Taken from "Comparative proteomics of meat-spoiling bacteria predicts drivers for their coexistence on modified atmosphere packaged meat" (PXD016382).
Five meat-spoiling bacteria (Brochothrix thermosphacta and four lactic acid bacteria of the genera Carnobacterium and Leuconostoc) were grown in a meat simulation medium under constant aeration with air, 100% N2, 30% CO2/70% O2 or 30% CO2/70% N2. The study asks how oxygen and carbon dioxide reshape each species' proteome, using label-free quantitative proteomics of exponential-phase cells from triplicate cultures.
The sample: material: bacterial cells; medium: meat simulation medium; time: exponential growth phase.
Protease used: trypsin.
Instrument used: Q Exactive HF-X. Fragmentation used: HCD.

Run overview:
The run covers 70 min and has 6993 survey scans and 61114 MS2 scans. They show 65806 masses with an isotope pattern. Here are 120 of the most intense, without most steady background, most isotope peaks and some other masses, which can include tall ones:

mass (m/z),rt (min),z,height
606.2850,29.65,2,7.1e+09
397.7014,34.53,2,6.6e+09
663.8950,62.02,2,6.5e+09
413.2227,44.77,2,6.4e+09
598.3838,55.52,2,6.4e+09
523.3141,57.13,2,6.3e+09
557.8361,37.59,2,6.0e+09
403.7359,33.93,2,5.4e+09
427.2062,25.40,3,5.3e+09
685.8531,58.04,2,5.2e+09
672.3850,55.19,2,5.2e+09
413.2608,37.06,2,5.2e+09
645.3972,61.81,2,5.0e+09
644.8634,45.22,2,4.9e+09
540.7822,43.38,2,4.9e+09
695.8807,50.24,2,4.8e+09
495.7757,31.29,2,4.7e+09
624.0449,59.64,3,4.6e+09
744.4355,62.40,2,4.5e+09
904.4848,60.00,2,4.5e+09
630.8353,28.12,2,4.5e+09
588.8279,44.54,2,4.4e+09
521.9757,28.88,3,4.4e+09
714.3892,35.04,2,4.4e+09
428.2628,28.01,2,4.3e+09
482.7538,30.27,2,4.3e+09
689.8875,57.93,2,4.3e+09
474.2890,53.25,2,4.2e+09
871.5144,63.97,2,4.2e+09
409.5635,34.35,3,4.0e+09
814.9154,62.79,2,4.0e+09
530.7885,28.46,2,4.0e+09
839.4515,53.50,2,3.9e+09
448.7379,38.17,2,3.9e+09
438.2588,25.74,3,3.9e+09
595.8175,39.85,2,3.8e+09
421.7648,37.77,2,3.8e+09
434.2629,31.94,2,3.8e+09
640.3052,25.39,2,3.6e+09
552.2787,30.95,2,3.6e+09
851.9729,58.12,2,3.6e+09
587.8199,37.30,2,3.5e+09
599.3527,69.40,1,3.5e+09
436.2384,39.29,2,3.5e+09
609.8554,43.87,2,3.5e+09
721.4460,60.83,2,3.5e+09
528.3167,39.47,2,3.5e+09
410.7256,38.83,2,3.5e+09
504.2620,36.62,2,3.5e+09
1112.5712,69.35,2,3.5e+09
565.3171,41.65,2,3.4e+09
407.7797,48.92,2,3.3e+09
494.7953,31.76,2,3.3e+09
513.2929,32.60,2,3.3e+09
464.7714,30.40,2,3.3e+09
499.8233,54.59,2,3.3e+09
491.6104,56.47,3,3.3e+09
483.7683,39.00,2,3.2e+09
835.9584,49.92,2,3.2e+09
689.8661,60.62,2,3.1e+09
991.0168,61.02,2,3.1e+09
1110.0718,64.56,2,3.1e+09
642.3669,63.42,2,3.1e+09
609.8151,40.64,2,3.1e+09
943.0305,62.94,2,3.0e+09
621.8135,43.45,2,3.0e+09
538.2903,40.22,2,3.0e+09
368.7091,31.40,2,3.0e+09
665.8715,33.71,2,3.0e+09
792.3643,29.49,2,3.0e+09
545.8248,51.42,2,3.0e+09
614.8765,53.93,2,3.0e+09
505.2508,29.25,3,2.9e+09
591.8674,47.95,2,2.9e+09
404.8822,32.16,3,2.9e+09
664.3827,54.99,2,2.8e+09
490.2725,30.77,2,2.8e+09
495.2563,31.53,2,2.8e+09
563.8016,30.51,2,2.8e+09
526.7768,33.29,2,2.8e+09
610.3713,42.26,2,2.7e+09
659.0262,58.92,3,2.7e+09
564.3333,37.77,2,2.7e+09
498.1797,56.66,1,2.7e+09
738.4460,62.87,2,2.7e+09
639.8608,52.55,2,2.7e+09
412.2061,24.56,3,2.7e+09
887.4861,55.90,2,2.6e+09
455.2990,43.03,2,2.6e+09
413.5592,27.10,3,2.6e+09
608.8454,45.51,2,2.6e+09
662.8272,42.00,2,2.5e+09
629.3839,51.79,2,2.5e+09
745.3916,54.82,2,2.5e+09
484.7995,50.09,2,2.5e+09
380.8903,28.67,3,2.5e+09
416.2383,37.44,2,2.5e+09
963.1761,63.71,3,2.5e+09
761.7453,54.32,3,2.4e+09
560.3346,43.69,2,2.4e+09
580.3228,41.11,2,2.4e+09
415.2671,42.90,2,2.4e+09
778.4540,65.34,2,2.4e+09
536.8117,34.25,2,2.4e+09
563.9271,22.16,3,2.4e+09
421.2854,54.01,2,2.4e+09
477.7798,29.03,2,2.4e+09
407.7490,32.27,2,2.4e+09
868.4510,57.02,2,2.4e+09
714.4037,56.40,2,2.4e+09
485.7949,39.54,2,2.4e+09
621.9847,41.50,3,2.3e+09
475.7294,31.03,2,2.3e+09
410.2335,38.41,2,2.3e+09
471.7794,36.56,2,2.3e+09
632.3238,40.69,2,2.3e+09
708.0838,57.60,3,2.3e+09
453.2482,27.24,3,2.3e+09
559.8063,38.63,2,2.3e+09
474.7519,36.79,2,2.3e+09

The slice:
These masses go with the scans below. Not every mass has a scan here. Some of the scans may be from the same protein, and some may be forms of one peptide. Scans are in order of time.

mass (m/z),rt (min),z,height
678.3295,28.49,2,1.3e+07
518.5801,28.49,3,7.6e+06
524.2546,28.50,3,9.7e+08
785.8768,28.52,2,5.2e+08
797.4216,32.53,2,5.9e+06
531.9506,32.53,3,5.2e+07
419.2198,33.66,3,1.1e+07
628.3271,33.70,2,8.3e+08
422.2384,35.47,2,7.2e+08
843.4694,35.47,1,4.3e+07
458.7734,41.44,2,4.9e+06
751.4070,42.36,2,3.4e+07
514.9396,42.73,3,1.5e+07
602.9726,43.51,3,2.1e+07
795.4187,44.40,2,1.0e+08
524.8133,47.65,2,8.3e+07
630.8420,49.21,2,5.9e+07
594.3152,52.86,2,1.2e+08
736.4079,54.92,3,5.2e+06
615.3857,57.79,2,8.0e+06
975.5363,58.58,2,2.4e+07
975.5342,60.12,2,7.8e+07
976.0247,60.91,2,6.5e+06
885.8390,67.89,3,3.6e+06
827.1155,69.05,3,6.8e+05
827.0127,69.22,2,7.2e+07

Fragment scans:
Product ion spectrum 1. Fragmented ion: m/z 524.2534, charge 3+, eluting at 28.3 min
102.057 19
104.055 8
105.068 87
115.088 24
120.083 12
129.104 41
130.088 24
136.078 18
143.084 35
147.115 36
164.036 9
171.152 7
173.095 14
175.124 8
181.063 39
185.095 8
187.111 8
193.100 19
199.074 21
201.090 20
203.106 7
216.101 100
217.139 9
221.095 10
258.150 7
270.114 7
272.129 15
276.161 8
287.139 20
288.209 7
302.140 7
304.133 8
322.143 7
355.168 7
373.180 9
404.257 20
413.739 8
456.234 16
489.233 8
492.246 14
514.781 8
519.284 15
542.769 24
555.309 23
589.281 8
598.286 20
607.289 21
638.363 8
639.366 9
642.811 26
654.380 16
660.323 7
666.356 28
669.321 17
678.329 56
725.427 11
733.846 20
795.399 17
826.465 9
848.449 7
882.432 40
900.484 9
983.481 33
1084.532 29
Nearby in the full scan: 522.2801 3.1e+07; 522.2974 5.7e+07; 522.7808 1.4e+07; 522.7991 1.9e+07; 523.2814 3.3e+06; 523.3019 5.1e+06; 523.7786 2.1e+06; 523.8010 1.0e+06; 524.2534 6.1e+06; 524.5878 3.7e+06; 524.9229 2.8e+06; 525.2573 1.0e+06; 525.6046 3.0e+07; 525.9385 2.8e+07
Ions assigned: y(1) +K at 147.115, y(2) +E at 276.161, y(3) +K at 404.257, y(4) +D at 519.284, y(5) +F at 666.356, y(6) +E at 795.399, y(7) +S at 882.432, y(8) +T at 983.481, y(8)++ at 492.246, y(9) +T at 1084.532, y(9)++ at 542.769, y(10)++ +E at 607.289, y(11)++ +A at 642.811, y(12)++ +A at 678.329, b(2) +SQ at 216.101, b(3) +A at 287.139, y(1)-H2O at 129.104, y(1)-NH3 at 130.088, y(2)-H2O at 258.150, y(10)-H2O++ at 598.286, y(12)-H2O++ at 669.321, y(13)-NH3++ at 733.846, b(2)-NH3 at 199.074, b(3)-NH3 at 270.114, internal AA-CO at 115.088, internal AA at 143.084, internal AE-CO at 173.095, internal TT-H2O at 185.095, internal AE at 201.090, internal TT at 203.106, internal AAE at 272.129, internal AET at 302.140, internal DKE-H2O at 355.168, internal DKE at 373.180, imm(E) at 102.057, imm(F) at 120.083
Suggested sequence: SQAAETTSEFDKEK
Chance of being right: 99%
Protein: Chaperonin GroEL (groL, A0A5F0MH59)

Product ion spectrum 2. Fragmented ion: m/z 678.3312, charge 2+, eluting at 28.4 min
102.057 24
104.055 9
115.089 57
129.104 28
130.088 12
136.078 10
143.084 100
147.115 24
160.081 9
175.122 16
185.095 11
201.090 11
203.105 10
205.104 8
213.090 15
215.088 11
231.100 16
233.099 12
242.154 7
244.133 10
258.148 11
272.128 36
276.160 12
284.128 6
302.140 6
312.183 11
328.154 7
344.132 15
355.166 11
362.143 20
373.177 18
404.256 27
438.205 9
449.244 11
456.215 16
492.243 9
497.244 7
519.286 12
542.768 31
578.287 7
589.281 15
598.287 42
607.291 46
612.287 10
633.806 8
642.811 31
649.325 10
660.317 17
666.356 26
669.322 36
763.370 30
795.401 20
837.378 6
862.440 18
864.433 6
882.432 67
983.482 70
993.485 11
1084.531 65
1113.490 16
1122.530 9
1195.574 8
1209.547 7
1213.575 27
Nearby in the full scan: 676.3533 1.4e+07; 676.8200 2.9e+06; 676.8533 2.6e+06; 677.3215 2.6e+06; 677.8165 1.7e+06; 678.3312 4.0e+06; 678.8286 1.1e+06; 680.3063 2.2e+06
Compared with scan 1, the neutral mass is about 215.09 Da lighter. The two peak together, so the shorter may have broken off the longer in the ion source. Recurring here: scan 1's y(6), y(7), y(8), y(8)++, y(9), y(9)++, y(10)++ and y(11)++.
Ions assigned: y(1) +K at 147.115, y(2) +E at 276.160, y(3) +K at 404.256, y(4) +D at 519.286, y(5) +F at 666.356, y(6) +E at 795.401, y(7) +S at 882.432, y(8) +T at 983.482, y(8)++ at 492.243, y(9) +T at 1084.531, y(9)++ at 542.768, y(10) +E at 1213.575, y(10)++ at 607.291, y(11)++ +A at 642.811, b(2) +AA at 143.084, b(3) +E at 272.128, b(4) +T at 373.177, b(8) at 837.378, b(11) +DKE at 1209.547, y(1)-H2O at 129.104, y(1)-NH3 at 130.088, y(2)-H2O at 258.148, y(5)-NH3 at 649.325, y(10)-H2O at 1195.574, y(10)-H2O++ at 598.287, y(11)-H2O++ at 633.806, b(4)-H2O at 355.166, b(5)-H2O at 456.215, a(2) at 115.089, a(3) at 244.133, precursor-H2O++ at 669.322, internal TT-H2O at 185.095, internal AE at 201.090, internal TT at 203.105, internal ET-H2O at 213.090, internal ET at 231.100, internal AET-H2O at 284.128, internal AET at 302.140, imm(E) at 102.057
Suggested sequence: AAETTSEFDKEK
Chance of being right: 99%
Protein: Chaperonin GroEL (groL, A0A5F0MH59)

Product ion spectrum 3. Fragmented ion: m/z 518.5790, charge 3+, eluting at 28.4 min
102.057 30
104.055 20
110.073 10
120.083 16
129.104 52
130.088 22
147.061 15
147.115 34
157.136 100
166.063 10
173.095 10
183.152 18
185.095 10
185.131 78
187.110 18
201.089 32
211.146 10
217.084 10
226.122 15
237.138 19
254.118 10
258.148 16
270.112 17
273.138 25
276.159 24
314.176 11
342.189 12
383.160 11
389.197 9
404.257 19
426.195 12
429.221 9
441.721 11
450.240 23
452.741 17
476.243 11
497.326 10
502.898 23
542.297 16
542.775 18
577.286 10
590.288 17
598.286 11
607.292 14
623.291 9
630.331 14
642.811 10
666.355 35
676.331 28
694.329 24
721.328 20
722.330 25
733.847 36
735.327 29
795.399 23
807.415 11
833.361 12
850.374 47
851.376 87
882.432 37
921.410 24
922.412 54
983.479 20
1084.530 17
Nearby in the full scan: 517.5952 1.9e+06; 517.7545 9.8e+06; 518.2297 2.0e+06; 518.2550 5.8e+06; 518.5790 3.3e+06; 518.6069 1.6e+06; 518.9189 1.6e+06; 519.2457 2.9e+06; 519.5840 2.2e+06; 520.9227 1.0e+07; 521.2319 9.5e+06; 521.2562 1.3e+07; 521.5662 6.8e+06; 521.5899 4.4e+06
Relative to scan 1, this peptide measures about 17.02 Da lighter. The peaks in common include scan 1's y(3), y(5), y(6), y(7), y(8), y(9), y(10)++ and y(11)++. Moved by the same mass: that scan's b(3) to 270.112.
Ions assigned: y(1) +K at 147.115, y(2) +E at 276.159, y(3) +K at 404.257, y(5) +FD at 666.355, y(6) +E at 795.399, y(7) +S at 882.432, y(7)++ at 441.721, y(8) +T at 983.479, y(9) +T at 1084.530, y(10)++ +E at 607.292, y(11)++ +A at 642.811, y(13)++ +Q[Ammonia-loss]A at 733.847, b(3) +SQ[Ammonia-loss]A at 270.112, y(1)-H2O at 129.104, y(1)-NH3 at 130.088, y(2)-H2O at 258.148, y(6)-H2O++ at 389.197, y(10)-H2O++ at 598.286, internal Q[Ammonia-loss]AA at 254.118, internal Q[Ammonia-loss]AAE at 383.160, imm(E) at 102.057, imm(F) at 120.083
Suggested sequence: SQ[Ammonia-loss]AAETTSEFDKEK
Chance of being right: 70%
Protein: Chaperonin GroEL (groL, A0A5F0MH59), if the peptide is right

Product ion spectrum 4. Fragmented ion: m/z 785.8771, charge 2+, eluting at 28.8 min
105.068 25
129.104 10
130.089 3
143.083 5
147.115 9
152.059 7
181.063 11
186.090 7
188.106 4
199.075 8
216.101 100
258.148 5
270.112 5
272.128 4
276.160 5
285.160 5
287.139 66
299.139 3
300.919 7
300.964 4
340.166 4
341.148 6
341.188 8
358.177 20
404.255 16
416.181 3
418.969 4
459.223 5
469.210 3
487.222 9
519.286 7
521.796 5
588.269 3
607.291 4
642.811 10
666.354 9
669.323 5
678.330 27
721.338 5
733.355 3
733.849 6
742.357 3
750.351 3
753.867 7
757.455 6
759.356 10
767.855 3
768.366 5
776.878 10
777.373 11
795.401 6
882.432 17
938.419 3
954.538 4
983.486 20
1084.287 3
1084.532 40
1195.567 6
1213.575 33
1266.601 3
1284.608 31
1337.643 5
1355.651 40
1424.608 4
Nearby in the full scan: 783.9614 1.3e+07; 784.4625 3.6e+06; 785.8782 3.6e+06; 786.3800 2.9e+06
Same neutral mass as scan 1, at another charge and at about the same time. The peaks in common include that scan's y(5), y(6), y(7), y(8), y(9), y(10)++, y(11)++ and y(12)++.
Ions assigned: y(1) +K at 147.115, y(2) +E at 276.160, y(3) +K at 404.255, y(4) +D at 519.286, y(5) +F at 666.354, y(6) +E at 795.401, y(7) +S at 882.432, y(8) +T at 983.486, y(9) +T at 1084.532, y(10) +E at 1213.575, y(10)++ at 607.291, y(11) +A at 1284.608, y(11)++ at 642.811, y(12) +A at 1355.651, y(12)++ at 678.330, y(13)++ +Q at 742.357, b(2) +SQ at 216.101, b(3) +A at 287.139, b(4) +A at 358.177, b(5) +E at 487.222, b(6) +T at 588.269, y(1)-H2O at 129.104, y(1)-NH3 at 130.089, y(2)-H2O at 258.148, y(10)-H2O at 1195.567, y(11)-H2O at 1266.601, y(12)-H2O at 1337.643, y(12)-H2O++ at 669.323, y(13)-H2O++ at 733.355, y(13)-NH3++ at 733.849, b(2)-NH3 at 199.075, b(3)-NH3 at 270.112, b(4)-H2O at 340.166, b(4)-NH3 at 341.148, b(5)-H2O at 469.210, a(2) at 188.106, a(5) at 459.223, precursor-H2O++ at 776.878, internal AA at 143.083, internal AAE at 272.128, precursor-H2O++ 13C at 777.373
Suggested sequence: SQAAETTSEFDKEK
Chance of being right: 99%
Protein: Chaperonin GroEL (groL, A0A5F0MH59)

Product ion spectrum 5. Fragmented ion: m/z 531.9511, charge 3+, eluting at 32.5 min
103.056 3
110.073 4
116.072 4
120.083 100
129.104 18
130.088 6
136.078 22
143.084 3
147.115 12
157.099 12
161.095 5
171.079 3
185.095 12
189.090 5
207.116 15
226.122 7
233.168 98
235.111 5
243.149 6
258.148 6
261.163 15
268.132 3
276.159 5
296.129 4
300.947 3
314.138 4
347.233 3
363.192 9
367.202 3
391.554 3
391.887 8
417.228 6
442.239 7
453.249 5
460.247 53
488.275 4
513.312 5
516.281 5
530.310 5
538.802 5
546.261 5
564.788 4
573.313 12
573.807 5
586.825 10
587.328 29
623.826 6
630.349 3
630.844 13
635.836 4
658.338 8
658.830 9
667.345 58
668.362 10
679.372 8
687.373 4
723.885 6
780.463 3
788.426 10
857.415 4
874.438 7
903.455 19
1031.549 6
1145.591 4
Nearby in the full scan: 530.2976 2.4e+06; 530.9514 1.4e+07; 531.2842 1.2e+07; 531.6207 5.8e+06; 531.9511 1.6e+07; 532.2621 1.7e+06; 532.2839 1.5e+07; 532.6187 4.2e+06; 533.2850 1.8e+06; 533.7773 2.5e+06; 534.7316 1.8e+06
Ions assigned: y(1) +K at 147.115, y(2) +E at 276.159, y(3) +S at 363.192, y(4) +P at 460.247, y(6) +NL at 687.373, y(7) +T at 788.426, y(8) +D at 903.455, y(9) +K at 1031.549, y(9)++ at 516.281, y(10) +N at 1145.591, y(11)++ +T at 623.826, y(12)++ +S at 667.345, y(13)++ +I at 723.885, b(2) +FI at 261.163, y(1)-H2O at 129.104, y(1)-NH3 at 130.088, y(2)-H2O at 258.148, y(4)-H2O at 442.239, y(10)-NH3++ at 564.788, y(12)-H2O++ at 658.338, y(12)-NH3++ at 658.830, b(5)-NH3 at 546.261, a(2) at 233.168, internal PS-CO at 157.099, internal ST-CO at 161.095, internal ST-H2O at 171.079, internal PS at 185.095, internal ST at 189.090, internal NK at 243.149, internal PSE-H2O at 296.129, internal PSE at 314.138, imm(F) at 120.083
Suggested sequence: FISTNKDTNLPSEK
Chance of being right: 99%
Protein: TIGR01457 family HAD-type hydrolase (CKN69_05325, A0A5F0N1U8)

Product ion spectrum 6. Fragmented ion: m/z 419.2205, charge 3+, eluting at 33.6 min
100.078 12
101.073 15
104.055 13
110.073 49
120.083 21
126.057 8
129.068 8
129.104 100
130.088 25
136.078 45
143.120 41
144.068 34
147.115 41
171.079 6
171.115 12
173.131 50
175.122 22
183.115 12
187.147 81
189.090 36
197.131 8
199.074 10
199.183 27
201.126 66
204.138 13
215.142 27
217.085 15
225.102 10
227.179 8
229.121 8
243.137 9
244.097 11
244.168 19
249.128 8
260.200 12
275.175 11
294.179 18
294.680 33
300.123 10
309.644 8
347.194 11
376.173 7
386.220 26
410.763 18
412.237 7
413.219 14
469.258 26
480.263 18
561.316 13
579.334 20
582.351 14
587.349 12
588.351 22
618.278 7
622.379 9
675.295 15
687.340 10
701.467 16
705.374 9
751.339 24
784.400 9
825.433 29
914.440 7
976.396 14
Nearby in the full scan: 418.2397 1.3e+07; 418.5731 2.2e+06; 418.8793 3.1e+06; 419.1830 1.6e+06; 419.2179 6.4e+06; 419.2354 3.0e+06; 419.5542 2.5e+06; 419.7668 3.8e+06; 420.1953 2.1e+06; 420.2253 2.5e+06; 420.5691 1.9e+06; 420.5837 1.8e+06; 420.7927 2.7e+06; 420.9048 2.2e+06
Ions assigned: y(1) +K at 147.115, y(2) +G at 204.138, y(3) +A at 275.175, y(4) +H at 412.237, y(5) +G at 469.258, y(8) +DQL at 825.433, y(8)++ at 413.219, b(2) +DT at 217.085, y(1)-H2O at 129.104, y(1)-NH3 at 130.088, y(7)-NH3++ at 347.194, b(2)-H2O at 199.074, b(3)-H2O at 300.123, a(2) at 189.090, imm(Q) at 101.073, imm(H) at 110.073
Suggested sequence: DTTIDQLGHAGK
Chance of being right: 99%
Protein: Chaperonin GroEL (groL, A0A5F0MH59)

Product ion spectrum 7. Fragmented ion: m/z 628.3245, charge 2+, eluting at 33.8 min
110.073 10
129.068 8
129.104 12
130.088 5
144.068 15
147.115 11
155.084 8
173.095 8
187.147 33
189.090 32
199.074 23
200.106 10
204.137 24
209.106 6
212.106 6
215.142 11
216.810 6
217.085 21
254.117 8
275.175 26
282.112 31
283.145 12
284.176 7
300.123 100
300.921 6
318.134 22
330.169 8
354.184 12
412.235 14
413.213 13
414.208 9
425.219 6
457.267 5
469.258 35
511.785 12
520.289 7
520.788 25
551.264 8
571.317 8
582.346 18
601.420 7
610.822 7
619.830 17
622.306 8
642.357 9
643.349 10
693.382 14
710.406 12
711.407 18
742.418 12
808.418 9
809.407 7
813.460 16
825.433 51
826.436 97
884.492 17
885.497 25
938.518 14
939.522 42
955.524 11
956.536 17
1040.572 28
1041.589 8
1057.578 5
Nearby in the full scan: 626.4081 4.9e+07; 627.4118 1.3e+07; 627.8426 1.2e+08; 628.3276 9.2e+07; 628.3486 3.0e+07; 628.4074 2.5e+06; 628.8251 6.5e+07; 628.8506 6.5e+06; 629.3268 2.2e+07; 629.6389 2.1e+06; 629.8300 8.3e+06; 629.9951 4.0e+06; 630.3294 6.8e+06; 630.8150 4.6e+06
The same neutral mass as scan 6, at another charge and at about the same time. Shared peaks include scan 6's b(2), y(1), y(2), y(3), y(4), y(5) and y(8).
Ions assigned: y(1) +K at 147.115, y(2) +G at 204.137, y(3) +A at 275.175, y(4) +H at 412.235, y(5) +G at 469.258, y(6) +L at 582.346, y(7) +Q at 710.406, y(8) +D at 825.433, y(9) +I at 938.518, y(10)++ +T at 520.289, b(2) +DT at 217.085, b(3) +T at 318.134, y(1)-H2O at 129.104, y(1)-NH3 at 130.088, y(7)-NH3 at 693.382, b(2)-H2O at 199.074, b(3)-H2O at 300.123, a(2) at 189.090, internal TID at 330.169, internal DQLG at 414.208, imm(H) at 110.073
Suggested sequence: DTTIDQLGHAGK
Chance of being right: 99%
Protein: Chaperonin GroEL (groL, A0A5F0MH59)

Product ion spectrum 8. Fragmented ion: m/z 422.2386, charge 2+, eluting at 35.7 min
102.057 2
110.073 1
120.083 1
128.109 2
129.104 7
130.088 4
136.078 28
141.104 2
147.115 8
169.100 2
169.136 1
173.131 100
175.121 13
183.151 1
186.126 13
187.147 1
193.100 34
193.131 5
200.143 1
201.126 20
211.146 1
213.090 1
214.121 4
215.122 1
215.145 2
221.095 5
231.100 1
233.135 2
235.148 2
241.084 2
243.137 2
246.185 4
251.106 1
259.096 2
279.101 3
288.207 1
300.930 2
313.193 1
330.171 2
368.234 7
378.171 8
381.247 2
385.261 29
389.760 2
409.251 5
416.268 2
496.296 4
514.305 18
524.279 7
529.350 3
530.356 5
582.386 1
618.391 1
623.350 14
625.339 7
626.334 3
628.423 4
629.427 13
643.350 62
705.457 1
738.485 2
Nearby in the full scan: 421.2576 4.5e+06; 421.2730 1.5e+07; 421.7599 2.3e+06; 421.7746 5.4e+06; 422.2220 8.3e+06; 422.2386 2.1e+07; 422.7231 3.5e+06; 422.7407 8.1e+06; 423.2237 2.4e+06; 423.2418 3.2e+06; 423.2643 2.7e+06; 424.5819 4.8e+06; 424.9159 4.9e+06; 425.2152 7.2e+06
Ions assigned: y(1) +R at 175.121, y(2) +L at 288.207, y(3) +P at 385.261, y(4) +E at 514.305, y(5) +E at 643.350, b(2) +SL at 201.126, b(3) +E at 330.171, y(3)-NH3 at 368.234, y(4)-H2O at 496.296, y(5)-H2O at 625.339, a(2) at 173.131, internal PL-CO at 183.151, internal PL at 211.146, internal EE-CO at 231.100, internal EE-H2O at 241.084, internal LE at 243.137, internal EE at 259.096, imm(E) at 102.057
Suggested sequence: SLEEPLR
Chance of being right: 99%
Protein: Chaperonin GroEL (groL, A0A5F0MH59)
Further peaks fit a co-eluting peptide: NVVIIQR, 2+, precursor 421.27. Ions: b(2) at 214.121, b(3) at 313.193, y(3) at 416.268, y(4) at 529.350, y(5) at 628.423

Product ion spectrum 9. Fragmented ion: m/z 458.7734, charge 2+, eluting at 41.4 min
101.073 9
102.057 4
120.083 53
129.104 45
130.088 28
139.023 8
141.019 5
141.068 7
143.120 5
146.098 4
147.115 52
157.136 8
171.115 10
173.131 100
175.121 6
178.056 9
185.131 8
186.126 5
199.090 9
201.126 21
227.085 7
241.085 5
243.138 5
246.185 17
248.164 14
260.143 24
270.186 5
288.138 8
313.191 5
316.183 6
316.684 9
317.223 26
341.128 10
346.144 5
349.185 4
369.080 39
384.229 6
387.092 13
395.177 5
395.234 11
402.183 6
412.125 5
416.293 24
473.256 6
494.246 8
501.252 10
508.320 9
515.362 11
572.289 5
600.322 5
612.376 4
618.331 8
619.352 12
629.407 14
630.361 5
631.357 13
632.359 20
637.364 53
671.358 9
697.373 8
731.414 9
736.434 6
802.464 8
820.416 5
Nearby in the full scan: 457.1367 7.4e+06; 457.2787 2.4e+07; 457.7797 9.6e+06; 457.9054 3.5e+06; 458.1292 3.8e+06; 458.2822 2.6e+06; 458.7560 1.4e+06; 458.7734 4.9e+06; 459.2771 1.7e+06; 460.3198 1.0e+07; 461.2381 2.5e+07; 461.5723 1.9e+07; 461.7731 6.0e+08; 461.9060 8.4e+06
Ions assigned: y(1) +K at 147.115, y(2) +V at 246.185, y(3) +A at 317.223, y(4) +V at 416.293, y(5) +V at 515.362, y(6) +N at 629.407, b(2) +GT[Dehydrated] at 141.068, b(3) +F at 288.138, b(4) +N at 402.183, b(5) +V at 501.252, b(6) +V at 600.322, b(7) +A at 671.358, y(1)-H2O at 129.104, y(1)-NH3 at 130.088, y(6)-NH3 at 612.376, a(3) at 260.143, a(5) at 473.256, internal VVA at 270.186, internal NVV at 313.191, internal NVVA at 384.229, imm(F) at 120.083
Suggested sequence: GT[Dehydrated]FNVVAVK
Chance of being right: 85%
Protein: Chaperonin GroEL (groL, A0A5F0MH59)

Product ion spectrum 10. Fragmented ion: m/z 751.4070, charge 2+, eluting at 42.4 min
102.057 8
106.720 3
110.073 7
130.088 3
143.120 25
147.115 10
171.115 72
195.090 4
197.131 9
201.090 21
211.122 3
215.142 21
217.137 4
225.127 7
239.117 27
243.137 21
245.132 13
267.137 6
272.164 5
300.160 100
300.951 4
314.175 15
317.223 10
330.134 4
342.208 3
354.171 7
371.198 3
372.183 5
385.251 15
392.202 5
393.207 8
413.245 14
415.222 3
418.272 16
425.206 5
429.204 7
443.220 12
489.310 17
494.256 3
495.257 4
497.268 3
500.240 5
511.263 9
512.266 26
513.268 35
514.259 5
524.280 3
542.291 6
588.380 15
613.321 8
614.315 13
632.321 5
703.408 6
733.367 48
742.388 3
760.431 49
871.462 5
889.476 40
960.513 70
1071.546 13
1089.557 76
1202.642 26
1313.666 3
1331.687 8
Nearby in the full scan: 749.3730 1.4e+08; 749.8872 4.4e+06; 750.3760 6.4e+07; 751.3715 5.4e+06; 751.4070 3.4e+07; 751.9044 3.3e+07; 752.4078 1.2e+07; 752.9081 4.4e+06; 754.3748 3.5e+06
Ions assigned: y(1) +K at 147.115, y(3) +GI at 317.223, y(4) +T at 418.272, y(5) +A at 489.310, y(6) +V at 588.380, y(7) +D at 703.408, y(8) +G at 760.431, y(9) +E at 889.476, y(10) +A at 960.513, y(11) +E at 1089.557, y(12) +I at 1202.642, y(13) +E at 1331.687, b(2) +VA at 171.115, b(3) +E at 300.160, b(4) +I at 413.245, b(5) +E at 542.291, y(1)-NH3 at 130.088, y(9)-H2O at 871.462, y(11)-H2O at 1071.546, y(13)-H2O at 1313.666, b(5)-H2O at 524.280, a(2) at 143.120, a(3) at 272.164, a(4) at 385.251, internal AE at 201.090, internal EI-CO at 215.142, internal EI-H2O at 225.127, internal EI at 243.137, internal AEI at 314.175, internal EAE at 330.134, internal EIE-H2O at 354.171, internal EIE at 372.183, internal AEIE at 443.220, imm(E) at 102.057
Suggested sequence: VAEIEAEGDVATGIK
Chance of being right: 90%
Protein: Chaperonin GroEL (groL, A0A5F0MH59)

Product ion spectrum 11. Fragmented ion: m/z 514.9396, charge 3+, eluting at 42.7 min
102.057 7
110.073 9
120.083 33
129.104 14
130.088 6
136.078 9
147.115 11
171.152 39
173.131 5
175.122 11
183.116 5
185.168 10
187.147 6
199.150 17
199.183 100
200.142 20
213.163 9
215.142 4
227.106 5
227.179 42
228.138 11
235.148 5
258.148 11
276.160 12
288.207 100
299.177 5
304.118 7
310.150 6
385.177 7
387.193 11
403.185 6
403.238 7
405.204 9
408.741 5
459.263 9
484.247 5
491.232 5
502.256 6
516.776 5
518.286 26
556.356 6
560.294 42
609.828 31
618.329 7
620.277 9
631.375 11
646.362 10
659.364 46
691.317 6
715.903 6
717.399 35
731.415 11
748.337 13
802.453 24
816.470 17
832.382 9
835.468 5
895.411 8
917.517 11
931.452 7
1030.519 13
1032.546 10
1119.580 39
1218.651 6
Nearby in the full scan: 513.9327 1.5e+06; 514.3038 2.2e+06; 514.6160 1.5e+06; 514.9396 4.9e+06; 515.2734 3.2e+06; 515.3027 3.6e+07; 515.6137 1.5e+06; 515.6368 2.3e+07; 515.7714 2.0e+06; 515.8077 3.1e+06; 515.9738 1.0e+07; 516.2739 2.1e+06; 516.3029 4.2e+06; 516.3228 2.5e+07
Ions assigned: y(1) +K at 147.115, y(2) +E at 276.160, y(3) +E at 405.204, y(4) +I at 518.286, y(5) +I at 631.375, y(7) +GF at 835.468, y(1)-H2O at 129.104, y(1)-NH3 at 130.088, y(2)-H2O at 258.148, y(3)-H2O at 387.193, b(4)-NH3 at 491.232, b(5)-NH3 at 620.277, b(5)-H2O++ at 310.150, b(6)-NH3 at 691.317, b(7)-NH3 at 748.337, b(8)-NH3 at 895.411, imm(E) at 102.057, imm(H) at 110.073, imm(F) at 120.083
Suggested sequence: QELHEAGFIIEEK
Chance of being right: 99%
Protein: TIGR01457 family HAD-type hydrolase (CKN69_05325, A0A5F0N1U8)
Further peaks fit a co-eluting peptide: IIVVSDTVAKDDLR, 3+, precursor 515.30. Ions: y(1) at 175.122, b(2) at 227.179, y(2) at 288.207, y(3) at 403.238, y(5) at 646.362, y(6) at 717.399, y(7) at 816.470, y(8) at 917.517, y(9) at 1032.546, y(10) at 1119.580, y(11) at 1218.651

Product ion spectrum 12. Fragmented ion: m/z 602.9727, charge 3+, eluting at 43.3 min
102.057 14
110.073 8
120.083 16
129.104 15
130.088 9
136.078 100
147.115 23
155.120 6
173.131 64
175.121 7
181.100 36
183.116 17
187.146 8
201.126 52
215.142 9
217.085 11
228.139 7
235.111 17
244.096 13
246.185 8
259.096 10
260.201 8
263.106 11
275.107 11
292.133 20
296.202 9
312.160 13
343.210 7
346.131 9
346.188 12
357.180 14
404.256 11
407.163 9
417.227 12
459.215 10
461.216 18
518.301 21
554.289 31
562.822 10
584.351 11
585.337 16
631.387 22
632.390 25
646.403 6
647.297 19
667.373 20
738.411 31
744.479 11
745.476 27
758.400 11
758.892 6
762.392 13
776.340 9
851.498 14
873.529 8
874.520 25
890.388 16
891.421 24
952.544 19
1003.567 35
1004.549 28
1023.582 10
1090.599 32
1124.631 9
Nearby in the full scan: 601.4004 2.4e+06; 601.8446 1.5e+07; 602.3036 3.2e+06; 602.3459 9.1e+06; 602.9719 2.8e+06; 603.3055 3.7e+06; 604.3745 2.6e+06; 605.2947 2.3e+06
Ions assigned: y(1) +R at 175.121, y(4) +NGA at 417.227, y(5) +H at 554.289, y(6) +I at 667.373, y(7) +A at 738.411, y(8) +L at 851.498, y(9) +T at 952.544, y(10) +A at 1023.582, y(11) +T at 1124.631, y(11)++ at 562.822, y(14)++ +DFE at 758.400, b(2) +YQ at 292.133, b(3) +D at 407.163, b(2)-NH3 at 275.107, imm(E) at 102.057, imm(H) at 110.073, imm(F) at 120.083, imm(Y) at 136.078
Suggested sequence: YQDFETATLAIHNGAR
Chance of being right: 99%
Protein: TIGR01457 family HAD-type hydrolase (CKN69_05325, A0A5F0N1U8)
Further peaks fit a co-eluting peptide: LSEELLNGTVK, 2+, precursor 601.85. Ions: y(1) at 147.115, b(2) at 201.126, y(2) at 246.185, y(4) at 404.256, b(4) at 459.215, y(5) at 518.301, y(6) at 631.387

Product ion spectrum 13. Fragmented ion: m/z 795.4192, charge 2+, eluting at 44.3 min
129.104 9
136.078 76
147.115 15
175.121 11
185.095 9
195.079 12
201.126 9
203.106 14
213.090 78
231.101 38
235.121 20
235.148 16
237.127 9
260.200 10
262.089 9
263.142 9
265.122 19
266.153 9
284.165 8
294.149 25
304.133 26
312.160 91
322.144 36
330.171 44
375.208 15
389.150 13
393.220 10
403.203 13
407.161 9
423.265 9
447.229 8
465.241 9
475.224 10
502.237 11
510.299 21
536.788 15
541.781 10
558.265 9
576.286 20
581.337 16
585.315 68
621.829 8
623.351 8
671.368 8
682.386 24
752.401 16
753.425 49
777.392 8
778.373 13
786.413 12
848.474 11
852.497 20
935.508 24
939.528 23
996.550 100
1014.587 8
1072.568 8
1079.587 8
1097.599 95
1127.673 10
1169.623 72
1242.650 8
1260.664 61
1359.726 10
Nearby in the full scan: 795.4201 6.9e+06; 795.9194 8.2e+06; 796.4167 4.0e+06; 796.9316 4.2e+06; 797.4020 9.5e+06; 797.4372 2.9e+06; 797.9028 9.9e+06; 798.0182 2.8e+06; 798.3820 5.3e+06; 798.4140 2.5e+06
Ions assigned: y(1) +K at 147.115, y(2) +L at 260.200, y(3) +Y at 423.265, y(4) +S at 510.299, y(5) +A at 581.337, y(6) +T at 682.386, y(7) +A at 753.425, y(8) +V at 852.497, y(9) +S at 939.528, y(10) +G at 996.550, y(11) +T at 1097.599, y(12) +Y at 1260.664, y(13) +V at 1359.726, b(2) +ET at 231.101, b(3) +V at 330.171, y(1)-H2O at 129.104, y(11)-H2O at 1079.587, y(12)-H2O at 1242.650, y(12)-H2O++ at 621.829, y(13)-H2O++ at 671.368, b(2)-H2O at 213.090, b(3)-H2O at 312.160, b(4)-H2O at 475.224, a(2) at 203.106, precursor-H2O++ at 786.413, internal TV at 201.126, internal VY-CO at 235.148, internal YT-CO at 237.127, internal VY at 263.142, internal YT at 265.122, internal YTG-H2O at 304.133, internal YTG at 322.144, internal TVYT at 465.241, imm(Y) at 136.078
Suggested sequence: ETVYTGSVATASYLK
Chance of being right: 99%
Protein: TIGR01457 family HAD-type hydrolase (CKN69_05325, A0A5F0N1U8)

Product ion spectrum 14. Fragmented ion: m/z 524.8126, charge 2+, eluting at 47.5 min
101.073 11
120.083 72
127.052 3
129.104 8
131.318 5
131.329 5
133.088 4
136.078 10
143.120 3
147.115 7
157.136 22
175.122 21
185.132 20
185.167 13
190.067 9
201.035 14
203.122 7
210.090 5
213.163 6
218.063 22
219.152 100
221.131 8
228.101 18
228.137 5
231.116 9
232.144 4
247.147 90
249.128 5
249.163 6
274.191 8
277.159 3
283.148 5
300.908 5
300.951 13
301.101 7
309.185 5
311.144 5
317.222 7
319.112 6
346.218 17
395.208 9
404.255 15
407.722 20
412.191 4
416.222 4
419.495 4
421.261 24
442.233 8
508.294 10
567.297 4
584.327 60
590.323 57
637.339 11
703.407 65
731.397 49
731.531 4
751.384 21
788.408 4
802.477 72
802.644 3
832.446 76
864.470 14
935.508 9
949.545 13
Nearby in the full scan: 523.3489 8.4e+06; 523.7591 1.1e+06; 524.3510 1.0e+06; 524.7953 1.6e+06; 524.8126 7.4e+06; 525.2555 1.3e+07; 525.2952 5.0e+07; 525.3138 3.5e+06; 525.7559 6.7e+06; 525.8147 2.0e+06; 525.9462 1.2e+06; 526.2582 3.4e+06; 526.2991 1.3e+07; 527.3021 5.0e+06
Ions assigned: y(1) +K at 147.115, y(3) +GL at 317.222, y(4) +S at 404.255, y(6) +GE at 590.323, y(7) +I at 703.407, y(8) +V at 802.477, y(9) +F at 949.545, b(2) +VF at 247.147, b(3) +V at 346.218, y(1)-H2O at 129.104, a(2) at 219.152, internal VI-CO at 185.167, internal VI at 213.163, imm(F) at 120.083
Suggested sequence: VFVIGESGLK
Chance of being right: 99%
Protein: TIGR01457 family HAD-type hydrolase (CKN69_05325, A0A5F0N1U8)
Further peaks fit a co-eluting peptide: LALNELYGR, 2+, precursor 524.80. Ions: y(1) at 175.122, b(2) at 185.132, y(2) at 232.144, y(3) at 395.208, y(4) at 508.294, y(5) at 637.339, y(6) at 751.384, y(7) at 864.470, y(8) at 935.508

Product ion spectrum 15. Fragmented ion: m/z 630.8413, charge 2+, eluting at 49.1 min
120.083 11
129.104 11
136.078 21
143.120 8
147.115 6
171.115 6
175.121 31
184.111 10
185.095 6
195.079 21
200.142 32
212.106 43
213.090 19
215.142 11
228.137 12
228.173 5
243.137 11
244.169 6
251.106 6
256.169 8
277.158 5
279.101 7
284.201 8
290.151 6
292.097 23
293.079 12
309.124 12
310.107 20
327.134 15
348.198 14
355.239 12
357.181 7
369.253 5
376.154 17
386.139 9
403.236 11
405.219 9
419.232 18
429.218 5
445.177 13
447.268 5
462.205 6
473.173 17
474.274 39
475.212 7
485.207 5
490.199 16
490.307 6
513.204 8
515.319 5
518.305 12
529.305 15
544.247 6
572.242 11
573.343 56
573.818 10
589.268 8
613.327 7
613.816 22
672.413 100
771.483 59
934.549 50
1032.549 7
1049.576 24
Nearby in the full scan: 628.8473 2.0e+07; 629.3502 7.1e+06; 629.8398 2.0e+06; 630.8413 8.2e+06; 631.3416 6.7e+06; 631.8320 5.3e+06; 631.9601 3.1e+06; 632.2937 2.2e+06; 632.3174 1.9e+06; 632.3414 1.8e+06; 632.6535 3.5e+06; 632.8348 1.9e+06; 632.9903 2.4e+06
Ions assigned: y(1) +R at 175.121, y(2) +D at 290.151, y(3) +L at 403.236, y(4) +A at 474.274, y(5) +V at 573.343, y(6) +V at 672.413, y(7) +V at 771.483, y(8) +Y at 934.549, y(9) +D at 1049.576, y(10)++ +P at 573.818, b(2) +NP at 212.106, b(3) +D at 327.134, b(4) +Y at 490.199, b(5) +V at 589.268, y(9)-NH3 at 1032.549, b(2)-NH3 at 195.079, b(3)-H2O at 309.124, b(3)-NH3 at 310.107, b(4)-NH3 at 473.173, b(5)-NH3 at 572.242, a(2) at 184.111, a(4) at 462.205, internal VA-CO at 143.120, internal VA at 171.115, internal PD-CO at 185.095, internal PD at 213.090, internal DY-CO at 251.106, internal DY at 279.101, internal VAL at 284.201, internal VVVA at 369.253, internal PDY at 376.154, imm(Y) at 136.078
Suggested sequence: NPDYVVVALDR
Chance of being right: 99%
Protein: TIGR01457 family HAD-type hydrolase (CKN69_05325, A0A5F0N1U8)

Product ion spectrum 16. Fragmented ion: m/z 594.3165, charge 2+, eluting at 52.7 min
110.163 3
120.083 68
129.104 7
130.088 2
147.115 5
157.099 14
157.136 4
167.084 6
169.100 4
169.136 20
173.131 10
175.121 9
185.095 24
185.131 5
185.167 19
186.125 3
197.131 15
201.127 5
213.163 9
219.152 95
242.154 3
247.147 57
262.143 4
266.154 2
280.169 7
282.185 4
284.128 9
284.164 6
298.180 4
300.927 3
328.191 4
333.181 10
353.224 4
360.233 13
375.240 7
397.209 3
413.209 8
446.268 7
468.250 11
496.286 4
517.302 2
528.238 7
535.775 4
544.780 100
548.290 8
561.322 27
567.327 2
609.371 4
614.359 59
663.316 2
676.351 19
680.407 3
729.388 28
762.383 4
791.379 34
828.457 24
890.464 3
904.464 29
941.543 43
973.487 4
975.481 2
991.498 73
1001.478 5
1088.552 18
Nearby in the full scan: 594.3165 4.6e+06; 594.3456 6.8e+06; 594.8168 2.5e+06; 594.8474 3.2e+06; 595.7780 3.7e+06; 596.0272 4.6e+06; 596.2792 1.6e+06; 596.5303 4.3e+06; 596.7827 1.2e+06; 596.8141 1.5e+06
Ions assigned: y(1) +R at 175.121, y(3) +SL at 375.240, y(4) +W at 561.322, y(5) +D at 676.351, y(6) +D at 791.379, y(7) +L at 904.464, y(8) +S at 991.498, y(9) +P at 1088.552, y(9)++ at 544.780, b(2) +VP at 197.131, b(3) +S at 284.164, y(8)-H2O at 973.487, y(9)-H2O++ at 535.775, b(3)-H2O at 266.154, a(2) at 169.136, internal PSL-H2O at 280.169, internal PSL at 298.180, internal PSLD at 413.209, internal PSLDD at 528.238
Suggested sequence: VPSLDDWSLR
Chance of being right: 99%
Protein: TIGR01457 family HAD-type hydrolase (CKN69_05325, A0A5F0N1U8)
Further peaks fit a co-eluting peptide: FVLVDPALADK, 2+, precursor 594.35. Ions: y(1) at 147.115, b(2) at 247.147, y(2) at 262.143, y(3) at 333.181, b(3) at 360.233, y(4) at 446.268, y(5) at 517.302, y(6) at 614.359, y(7) at 729.388, y(8) at 828.457, y(9) at 941.543

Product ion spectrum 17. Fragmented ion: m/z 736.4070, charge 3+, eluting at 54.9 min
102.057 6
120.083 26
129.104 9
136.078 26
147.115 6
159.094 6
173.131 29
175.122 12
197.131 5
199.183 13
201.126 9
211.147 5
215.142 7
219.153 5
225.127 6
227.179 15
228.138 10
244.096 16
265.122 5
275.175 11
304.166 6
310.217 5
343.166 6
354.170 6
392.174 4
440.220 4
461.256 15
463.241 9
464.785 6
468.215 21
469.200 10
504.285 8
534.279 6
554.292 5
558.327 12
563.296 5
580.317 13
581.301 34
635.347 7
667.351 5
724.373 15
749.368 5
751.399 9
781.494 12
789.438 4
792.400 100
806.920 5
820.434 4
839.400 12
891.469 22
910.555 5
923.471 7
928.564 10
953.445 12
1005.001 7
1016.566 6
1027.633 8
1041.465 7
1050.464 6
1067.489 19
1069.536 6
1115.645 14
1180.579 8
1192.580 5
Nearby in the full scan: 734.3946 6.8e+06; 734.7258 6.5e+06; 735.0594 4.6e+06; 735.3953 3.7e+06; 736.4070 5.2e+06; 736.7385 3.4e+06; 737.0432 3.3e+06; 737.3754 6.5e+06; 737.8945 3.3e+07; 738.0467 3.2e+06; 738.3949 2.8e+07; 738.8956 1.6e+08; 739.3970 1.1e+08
Ions assigned: y(1) +R at 175.122, y(2) +E at 304.166, y(4) +TV at 504.285, y(5) +Y at 667.351, y(6) +G at 724.373, y(7) +D at 839.400, y(8) +N at 953.445, y(9) +N at 1067.489, y(10) +I at 1180.579, b(7) at 781.494, b(8) +F at 928.564, b(8)++ at 464.785, b(9) +V at 1027.633, y(9)-NH3 at 1050.464, b(8)-H2O at 910.555, a(1) at 102.057, internal PIV at 310.217, imm(F) at 120.083, imm(Y) at 136.078
Suggested sequence: EKLTPIVFVINNDGYTVER
Chance of being right: 98%
Protein: Alpha-keto-acid decarboxylase (RAK27_02495, A0AAW9JPW6)

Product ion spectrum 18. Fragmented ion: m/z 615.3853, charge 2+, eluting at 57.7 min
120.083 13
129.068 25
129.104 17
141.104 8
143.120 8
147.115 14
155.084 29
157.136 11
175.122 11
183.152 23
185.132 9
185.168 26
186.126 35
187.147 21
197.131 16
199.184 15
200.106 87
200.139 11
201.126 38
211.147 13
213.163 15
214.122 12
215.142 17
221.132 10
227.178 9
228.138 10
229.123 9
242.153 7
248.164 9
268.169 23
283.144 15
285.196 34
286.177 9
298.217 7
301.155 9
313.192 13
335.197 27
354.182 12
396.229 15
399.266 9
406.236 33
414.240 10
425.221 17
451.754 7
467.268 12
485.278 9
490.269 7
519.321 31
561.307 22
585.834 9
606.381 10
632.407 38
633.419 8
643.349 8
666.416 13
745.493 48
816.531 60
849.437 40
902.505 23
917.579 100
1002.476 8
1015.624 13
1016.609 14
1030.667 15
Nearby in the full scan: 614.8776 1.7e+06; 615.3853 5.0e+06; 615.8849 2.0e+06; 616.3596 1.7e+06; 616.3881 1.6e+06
Ions assigned: y(1) +K at 147.115, y(2) +T at 248.164, y(3) +S at 335.197, y(4) +A at 406.236, y(5) +I at 519.321, y(6) +L at 632.407, y(7) +L at 745.493, y(8) +A at 816.531, y(9) +T at 917.579, y(10) +L at 1030.667, b(2) +AG at 129.068, b(3) +A at 200.106, b(4) +L at 313.192, b(5) +T at 414.240, b(6) +A at 485.278, y(1)-H2O at 129.104, b(5)-H2O at 396.229, b(6)-H2O at 467.268, a(4) at 285.196, precursor-H2O++ at 606.381, internal AL-CO at 157.136, internal AL at 185.132, internal LT-CO at 187.147, internal LT-H2O at 197.131, internal LL-CO at 199.184, internal LT at 215.142, internal LL at 227.178, internal GAL at 242.153, internal ALL at 298.217, internal LTAL at 399.266
Suggested sequence: AGALTALLIASTK
Chance of being right: 80%
Alternatives: AGALTALIIASTK, probability 20%
The sequence fits with Ile and with Leu.
Protein: TIGR01457 family HAD-type hydrolase (CKN69_05325, A0A5F0N1U8)

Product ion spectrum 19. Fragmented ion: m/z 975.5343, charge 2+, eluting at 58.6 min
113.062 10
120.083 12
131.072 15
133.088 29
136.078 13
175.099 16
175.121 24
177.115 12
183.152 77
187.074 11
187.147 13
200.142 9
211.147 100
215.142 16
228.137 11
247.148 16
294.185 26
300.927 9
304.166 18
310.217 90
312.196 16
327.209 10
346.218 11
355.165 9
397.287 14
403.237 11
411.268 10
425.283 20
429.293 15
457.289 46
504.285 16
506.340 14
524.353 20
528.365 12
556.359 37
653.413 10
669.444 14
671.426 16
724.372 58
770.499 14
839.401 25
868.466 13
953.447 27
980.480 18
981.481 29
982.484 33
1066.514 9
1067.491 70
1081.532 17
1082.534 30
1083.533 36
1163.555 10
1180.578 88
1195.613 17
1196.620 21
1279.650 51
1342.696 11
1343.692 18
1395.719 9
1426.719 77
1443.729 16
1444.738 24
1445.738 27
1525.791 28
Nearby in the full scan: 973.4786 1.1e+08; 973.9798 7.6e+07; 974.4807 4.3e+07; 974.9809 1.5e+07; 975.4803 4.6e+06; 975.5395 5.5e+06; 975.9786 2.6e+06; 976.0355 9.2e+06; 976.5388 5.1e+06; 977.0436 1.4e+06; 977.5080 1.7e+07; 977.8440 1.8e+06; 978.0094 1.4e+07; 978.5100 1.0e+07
Compared with scan 17, the neutral mass is about 257.15 Da lighter. Shared peaks include scan 17's y(1), y(2), y(4), y(6), y(7), y(8), y(9) and y(10). Moved by the same mass: scan 17's b(7) to 524.353 (b(5) here), b(8) to 671.426 (b(6) here), b(9) to 770.499 (b(7) here).
Ions assigned: y(1) +R at 175.121, y(2) +E at 304.166, y(3) +V at 403.237, y(4) +T at 504.285, y(6) +GY at 724.372, y(7) +D at 839.401, y(8) +N at 953.447, y(9) +N at 1067.491, y(10) +I at 1180.578, y(11) +V at 1279.650, y(12) +F at 1426.719, y(13) +V at 1525.791, y(15)++ +PI at 868.466, b(2) +LT at 215.142, b(3) +P at 312.196, b(4) +I at 425.283, b(5) +V at 524.353, b(6) +F at 671.426, b(7) +V at 770.499, y(10)-NH3 at 1163.555, b(3)-H2O at 294.185, b(5)-H2O at 506.340, b(6)-H2O at 653.413, a(2) at 187.147, a(4) at 397.287, internal PI-CO at 183.152, internal IN-CO at 200.142, internal PI at 211.147, internal IN at 228.137, internal VF at 247.148, internal PIV at 310.217, internal VIN at 327.209, internal VFV at 346.218, internal TPIV at 411.268, internal PIVF at 457.289, internal PIVFV at 556.359, internal PIVFVI at 669.444, imm(F) at 120.083, imm(Y) at 136.078
Suggested sequence: LTPIVFVINNDGYTVER
Chance of being right: 99%
Protein: Alpha-keto-acid decarboxylase (RAK27_02495, A0AAW9JPW6)

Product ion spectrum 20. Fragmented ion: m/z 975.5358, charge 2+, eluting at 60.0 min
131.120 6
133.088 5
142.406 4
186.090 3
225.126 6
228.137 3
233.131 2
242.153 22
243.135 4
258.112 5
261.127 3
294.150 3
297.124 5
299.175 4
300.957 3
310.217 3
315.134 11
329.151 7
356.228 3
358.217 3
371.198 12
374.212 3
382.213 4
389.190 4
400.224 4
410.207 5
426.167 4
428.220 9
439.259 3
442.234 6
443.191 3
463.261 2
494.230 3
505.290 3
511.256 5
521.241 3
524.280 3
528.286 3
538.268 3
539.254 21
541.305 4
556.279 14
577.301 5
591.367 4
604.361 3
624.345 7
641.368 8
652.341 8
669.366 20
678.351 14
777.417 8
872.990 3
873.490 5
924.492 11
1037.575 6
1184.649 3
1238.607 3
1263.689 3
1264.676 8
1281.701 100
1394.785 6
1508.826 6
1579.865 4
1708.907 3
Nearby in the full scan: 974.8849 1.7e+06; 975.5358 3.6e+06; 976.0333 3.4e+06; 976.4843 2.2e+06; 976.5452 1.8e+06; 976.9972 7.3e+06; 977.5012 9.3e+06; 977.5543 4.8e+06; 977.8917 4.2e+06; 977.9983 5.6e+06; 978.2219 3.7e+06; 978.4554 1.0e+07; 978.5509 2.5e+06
Ions assigned: y(4) at 463.261, y(5) +N at 577.301, y(6) +T at 678.351, y(7) +V at 777.417, y(8) +F at 924.492, y(9) +L at 1037.575, y(10) +F at 1184.649, y(11) +P at 1281.701, y(12) +I at 1394.785, y(13) +N at 1508.826, y(14) +A at 1579.865, y(15) +E at 1708.907, b(2) +LQ at 242.153, b(3) +E at 371.198, b(4) +A at 442.234, b(5) +N at 556.279, b(6) +I at 669.366, y(11)-H2O at 1263.689, y(11)-NH3 at 1264.676, b(2)-NH3 at 225.126, b(5)-H2O at 538.268, b(5)-NH3 at 539.254, b(6)-NH3 at 652.341, a(5) at 528.286, a(6) at 641.368, internal AN at 186.090, internal NI at 228.137, internal QE at 258.112, internal EAN-H2O at 297.124, internal ANI at 299.175, internal EAN at 315.134, internal QEA at 329.151, internal IPF at 358.217, internal EANI at 428.220, internal QEAN at 443.191, internal PFLF at 505.290, internal PFLFV at 604.361
Suggested sequence: LQEANIPFLFVTNNTTK
Chance of being right: 99%
Protein: TIGR01457 family HAD-type hydrolase (CKN69_05325, A0A5F0N1U8)

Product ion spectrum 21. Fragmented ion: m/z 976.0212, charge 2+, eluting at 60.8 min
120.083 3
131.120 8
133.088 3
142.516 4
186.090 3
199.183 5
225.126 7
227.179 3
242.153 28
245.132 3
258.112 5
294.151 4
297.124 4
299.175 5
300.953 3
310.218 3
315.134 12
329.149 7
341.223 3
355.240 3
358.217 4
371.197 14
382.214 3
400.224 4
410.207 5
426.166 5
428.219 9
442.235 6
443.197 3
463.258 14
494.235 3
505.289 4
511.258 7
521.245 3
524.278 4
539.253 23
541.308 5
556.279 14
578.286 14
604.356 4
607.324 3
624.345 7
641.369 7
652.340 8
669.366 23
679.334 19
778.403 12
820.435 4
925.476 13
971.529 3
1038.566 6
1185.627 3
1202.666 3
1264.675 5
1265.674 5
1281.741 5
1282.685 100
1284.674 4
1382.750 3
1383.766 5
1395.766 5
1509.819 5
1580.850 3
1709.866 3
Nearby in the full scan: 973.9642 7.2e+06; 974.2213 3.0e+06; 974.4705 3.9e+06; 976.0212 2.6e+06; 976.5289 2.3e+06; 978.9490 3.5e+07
Relative to scan 20, this peptide measures about 0.97 Da heavier. Shared peaks include scan 20's b(2), b(3), b(4), b(5), b(6) and y(4). Moved by the same mass: scan 20's y(5) to 578.286, y(6) to 679.334, y(7) to 778.403, y(8) to 925.476, y(9) to 1038.566.
Ions assigned: y(4) at 463.258, y(5) +N[Deamidated] at 578.286, y(6) +T at 679.334, y(7) +V at 778.403, y(8) +F at 925.476, y(9) +L at 1038.566, y(10) +F at 1185.627, y(11) +P at 1282.685, y(12) +I at 1395.766, y(13) +N at 1509.819, y(14) +A at 1580.850, b(2) +LQ at 242.153, b(3) +E at 371.197, b(4) +A at 442.235, b(5) +N at 556.279, b(6) +I at 669.366, y(11)-H2O at 1264.675, b(2)-NH3 at 225.126, b(5)-NH3 at 539.253, b(6)-NH3 at 652.340, a(6) at 641.369, internal AN at 186.090, internal PF at 245.132, internal QE at 258.112, internal EAN-H2O at 297.124, internal ANI at 299.175, internal EAN at 315.134, internal QEA at 329.149, internal IPF at 358.217, internal EANI at 428.219, internal QEAN at 443.197, internal PFLF at 505.289, internal PFLFV at 604.356, imm(F) at 120.083, y(11)-H2O 13C at 1265.674
Suggested sequence: LQEANIPFLFVTN[Deamidated]NTTK
Chance of being right: 95%
Protein: TIGR01457 family HAD-type hydrolase (CKN69_05325, A0A5F0N1U8)

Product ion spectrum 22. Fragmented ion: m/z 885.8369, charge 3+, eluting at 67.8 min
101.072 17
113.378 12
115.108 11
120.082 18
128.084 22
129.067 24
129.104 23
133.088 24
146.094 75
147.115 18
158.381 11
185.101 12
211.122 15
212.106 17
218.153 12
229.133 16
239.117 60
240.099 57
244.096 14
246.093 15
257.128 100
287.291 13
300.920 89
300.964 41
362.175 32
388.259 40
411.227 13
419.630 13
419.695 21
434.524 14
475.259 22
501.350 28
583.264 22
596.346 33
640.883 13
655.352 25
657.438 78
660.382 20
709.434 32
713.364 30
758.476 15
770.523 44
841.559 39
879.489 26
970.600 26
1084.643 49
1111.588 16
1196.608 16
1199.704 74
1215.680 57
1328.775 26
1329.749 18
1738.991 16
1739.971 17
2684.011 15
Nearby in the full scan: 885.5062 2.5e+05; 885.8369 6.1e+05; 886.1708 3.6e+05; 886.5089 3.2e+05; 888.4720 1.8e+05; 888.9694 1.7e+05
Ions assigned: y(1) +K at 147.115, y(2) +A at 218.153, y(4) +GL at 388.259, y(5) +I at 501.350, y(7) +GV at 657.438, y(8) +L at 770.523, y(9) +A at 841.559, y(10) +E at 970.600, y(11) +N at 1084.643, y(12) +M at 1215.680, y(13) +I at 1328.775, y(17) at 1738.991, y(23)++ at 1199.704, b(2) +QQ at 257.128, y(1)-H2O at 129.104, b(2)-H2O at 239.117, b(2)-NH3 at 240.099, b(6)-H2O at 713.364, b(11)-NH3 at 1196.608, b(12)-NH3++ at 655.352, a(1) at 101.072, a(2) at 229.133, precursor-H2O+++ at 879.489, internal NE at 244.096, internal MN at 246.093, internal PTY at 362.175, internal PEAI at 411.227, internal PTYI at 475.259, internal PTYIGK at 660.382
Suggested sequence: QQPTYIGKPEAIIMNEALGVIGLAK selected as M+1
Chance of being right: 99%
Protein: TIGR01457 family HAD-type hydrolase (CKN69_05325, A0A5F0N1U8)

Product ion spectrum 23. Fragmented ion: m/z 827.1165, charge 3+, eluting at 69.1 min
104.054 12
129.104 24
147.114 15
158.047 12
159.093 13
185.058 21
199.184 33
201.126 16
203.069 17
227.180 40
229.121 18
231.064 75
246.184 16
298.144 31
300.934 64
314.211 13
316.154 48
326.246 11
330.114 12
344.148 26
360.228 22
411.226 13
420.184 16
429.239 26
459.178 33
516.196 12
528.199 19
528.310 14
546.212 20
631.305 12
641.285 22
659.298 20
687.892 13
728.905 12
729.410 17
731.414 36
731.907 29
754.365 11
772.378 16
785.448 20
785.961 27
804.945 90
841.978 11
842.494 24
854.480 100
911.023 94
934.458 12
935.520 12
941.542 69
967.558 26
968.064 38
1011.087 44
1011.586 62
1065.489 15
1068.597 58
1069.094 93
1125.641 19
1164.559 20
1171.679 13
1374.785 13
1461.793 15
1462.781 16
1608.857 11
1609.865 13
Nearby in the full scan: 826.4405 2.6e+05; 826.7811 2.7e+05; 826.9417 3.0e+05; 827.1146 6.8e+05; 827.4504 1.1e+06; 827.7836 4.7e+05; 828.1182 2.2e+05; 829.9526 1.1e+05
Ions assigned: y(1) +K at 147.114, y(2) +V at 246.184, y(3) +N at 360.228, y(8) at 941.542, y(12) at 1374.785, y(12)++ at 687.892, y(13)++ +S at 731.414, y(14)++ +F at 804.945, y(15)++ +V at 854.480, y(16)++ +L at 911.023, y(17)++ +L at 967.558, y(18)++ +S at 1011.087, y(19)++ +D at 1068.597, b(2) +N[Deamidated]D at 231.064, b(3) +I at 344.148, b(4) +D at 459.178, b(5) +S at 546.212, b(6) +L at 659.298, b(7) +L at 772.378, y(1)-H2O at 129.104, b(5)-H2O at 528.199, b(6)-H2O at 641.285, b(7)-H2O at 754.365, a(2) at 203.069, a(3) at 316.154, a(6) at 631.305, internal LL-CO at 199.184, internal SL at 201.126, internal LL at 227.180, internal DI at 229.121, internal SLL at 314.211, internal LLV at 326.246, internal IDSL at 429.239, y(17)++ 13C at 968.064, y(18)++ 13C at 1011.586, y(19)++ 13C at 1069.094
Suggested sequence: N[Deamidated]DIDSLLVFSGFTKPEELLNVK
Chance of being right: 99%
Protein: TIGR01457 family HAD-type hydrolase (CKN69_05325, A0A5F0N1U8)

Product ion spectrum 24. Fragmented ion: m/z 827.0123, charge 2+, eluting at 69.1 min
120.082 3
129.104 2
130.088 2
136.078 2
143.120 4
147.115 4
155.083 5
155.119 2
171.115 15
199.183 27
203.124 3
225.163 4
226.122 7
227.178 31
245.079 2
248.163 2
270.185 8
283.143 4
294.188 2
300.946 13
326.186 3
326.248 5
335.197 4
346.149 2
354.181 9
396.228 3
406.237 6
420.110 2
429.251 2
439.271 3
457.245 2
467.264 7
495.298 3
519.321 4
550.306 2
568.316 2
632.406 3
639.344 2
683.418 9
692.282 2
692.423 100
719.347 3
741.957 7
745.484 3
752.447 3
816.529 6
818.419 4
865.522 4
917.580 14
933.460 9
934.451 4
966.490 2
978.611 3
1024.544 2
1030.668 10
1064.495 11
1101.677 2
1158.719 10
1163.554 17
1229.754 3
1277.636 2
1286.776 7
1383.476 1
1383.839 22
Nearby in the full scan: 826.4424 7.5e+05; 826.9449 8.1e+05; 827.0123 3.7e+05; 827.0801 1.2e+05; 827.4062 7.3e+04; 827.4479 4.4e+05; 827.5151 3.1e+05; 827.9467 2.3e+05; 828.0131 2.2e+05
Ions assigned: y(1) +K at 147.115, y(2) +T at 248.163, y(3) +S at 335.197, y(4) +A at 406.237, y(5) +I at 519.321, y(6) +L at 632.406, y(7) +L at 745.484, y(8) +A at 816.529, y(9) +T at 917.580, y(10) +L at 1030.668, y(12) +GA at 1158.719, y(13) +A at 1229.754, y(14) +G at 1286.776, y(15) +P at 1383.839, y(15)++ at 692.423, y(16)++ +V at 741.957, b(2) +GL at 171.115, b(3) +V at 270.185, b(6) +PGA at 495.298, y(1)-H2O at 129.104, y(1)-NH3 at 130.088, y(15)-H2O++ at 683.418, a(2) at 143.120, internal PG at 155.083, internal LL-CO at 199.183, internal PGA at 226.122, internal LL at 227.178, internal PGAG at 283.143, internal PGAGA at 354.181, internal PGAGAL at 467.264
Suggested sequence: GLVPGAGALTALLIASTK
Chance of being right: 99%
Protein: TIGR01457 family HAD-type hydrolase (CKN69_05325, A0A5F0N1U8)

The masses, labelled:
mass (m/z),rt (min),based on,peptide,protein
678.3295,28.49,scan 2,AAETTSEFDKEK,groL
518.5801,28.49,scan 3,SQ[Ammonia-loss]AAETTSEFDKEK (uncertain),"groL, if the peptide is right"
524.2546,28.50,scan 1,SQAAETTSEFDKEK,groL
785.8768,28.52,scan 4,SQAAETTSEFDKEK,groL
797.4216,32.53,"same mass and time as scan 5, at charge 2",FISTNKDTNLPSEK,TIGR01457 family HAD-type hydrolase (A0A5F0N1U8)
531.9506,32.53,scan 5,FISTNKDTNLPSEK,TIGR01457 family HAD-type hydrolase (A0A5F0N1U8)
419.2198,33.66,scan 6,DTTIDQLGHAGK,groL
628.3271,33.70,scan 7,DTTIDQLGHAGK,groL
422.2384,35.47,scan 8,SLEEPLR,groL
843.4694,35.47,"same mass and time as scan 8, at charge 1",SLEEPLR,groL
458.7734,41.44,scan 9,GT[Dehydrated]FNVVAVK,groL
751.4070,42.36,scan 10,VAEIEAEGDVATGIK,groL
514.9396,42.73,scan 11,QELHEAGFIIEEK,TIGR01457 family HAD-type hydrolase (A0A5F0N1U8)
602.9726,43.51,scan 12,YQDFETATLAIHNGAR,TIGR01457 family HAD-type hydrolase (A0A5F0N1U8)
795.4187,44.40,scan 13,ETVYTGSVATASYLK,TIGR01457 family HAD-type hydrolase (A0A5F0N1U8)
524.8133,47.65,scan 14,VFVIGESGLK,TIGR01457 family HAD-type hydrolase (A0A5F0N1U8)
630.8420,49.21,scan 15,NPDYVVVALDR,TIGR01457 family HAD-type hydrolase (A0A5F0N1U8)
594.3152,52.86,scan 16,VPSLDDWSLR,TIGR01457 family HAD-type hydrolase (A0A5F0N1U8)
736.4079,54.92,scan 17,EKLTPIVFVINNDGYTVER,Alpha-keto-acid decarboxylase (A0AAW9JPW6)
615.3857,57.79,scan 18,AGALTALLIASTK (I or L uncertain),TIGR01457 family HAD-type hydrolase (A0A5F0N1U8)
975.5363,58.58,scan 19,LTPIVFVINNDGYTVER,Alpha-keto-acid decarboxylase (A0AAW9JPW6)
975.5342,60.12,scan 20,LQEANIPFLFVTNNTTK,TIGR01457 family HAD-type hydrolase (A0A5F0N1U8)
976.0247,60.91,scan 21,LQEANIPFLFVTN[Deamidated]NTTK,TIGR01457 family HAD-type hydrolase (A0A5F0N1U8)
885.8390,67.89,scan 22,QQPTYIGKPEAIIMNEALGVIGLAK selected as M+1,TIGR01457 family HAD-type hydrolase (A0A5F0N1U8)
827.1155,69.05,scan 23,N[Deamidated]DIDSLLVFSGFTKPEELLNVK,TIGR01457 family HAD-type hydrolase (A0A5F0N1U8)
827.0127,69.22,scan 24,GLVPGAGALTALLIASTK,TIGR01457 family HAD-type hydrolase (A0A5F0N1U8)

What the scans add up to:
- Scans 1, 2, 4, 6, 7, 8, 9 and 10: 6 peptides of Chaperonin GroEL (groL, A0A5F0MH59). These scans cover residues 267-275, 309-320, 349-362, 424-438 and 443-449 of its 542 residues. Scan 3 may belong here too.
- Scans 5, 11, 12, 13, 14, 15, 16, 18, 20, 21, 22, 23 and 24: 12 peptides of TIGR01457 family HAD-type hydrolase (CKN69_05325, A0A5F0N1U8). These scans cover residues 31-47, 67-81, 89-122, 126-198, 218-239 and 246-255 of its 255 residues.
- Scans 17 and 19: 2 peptides of Alpha-keto-acid decarboxylase (RAK27_02495, A0AAW9JPW6). These scans cover residues 446-464 of its 548 residues.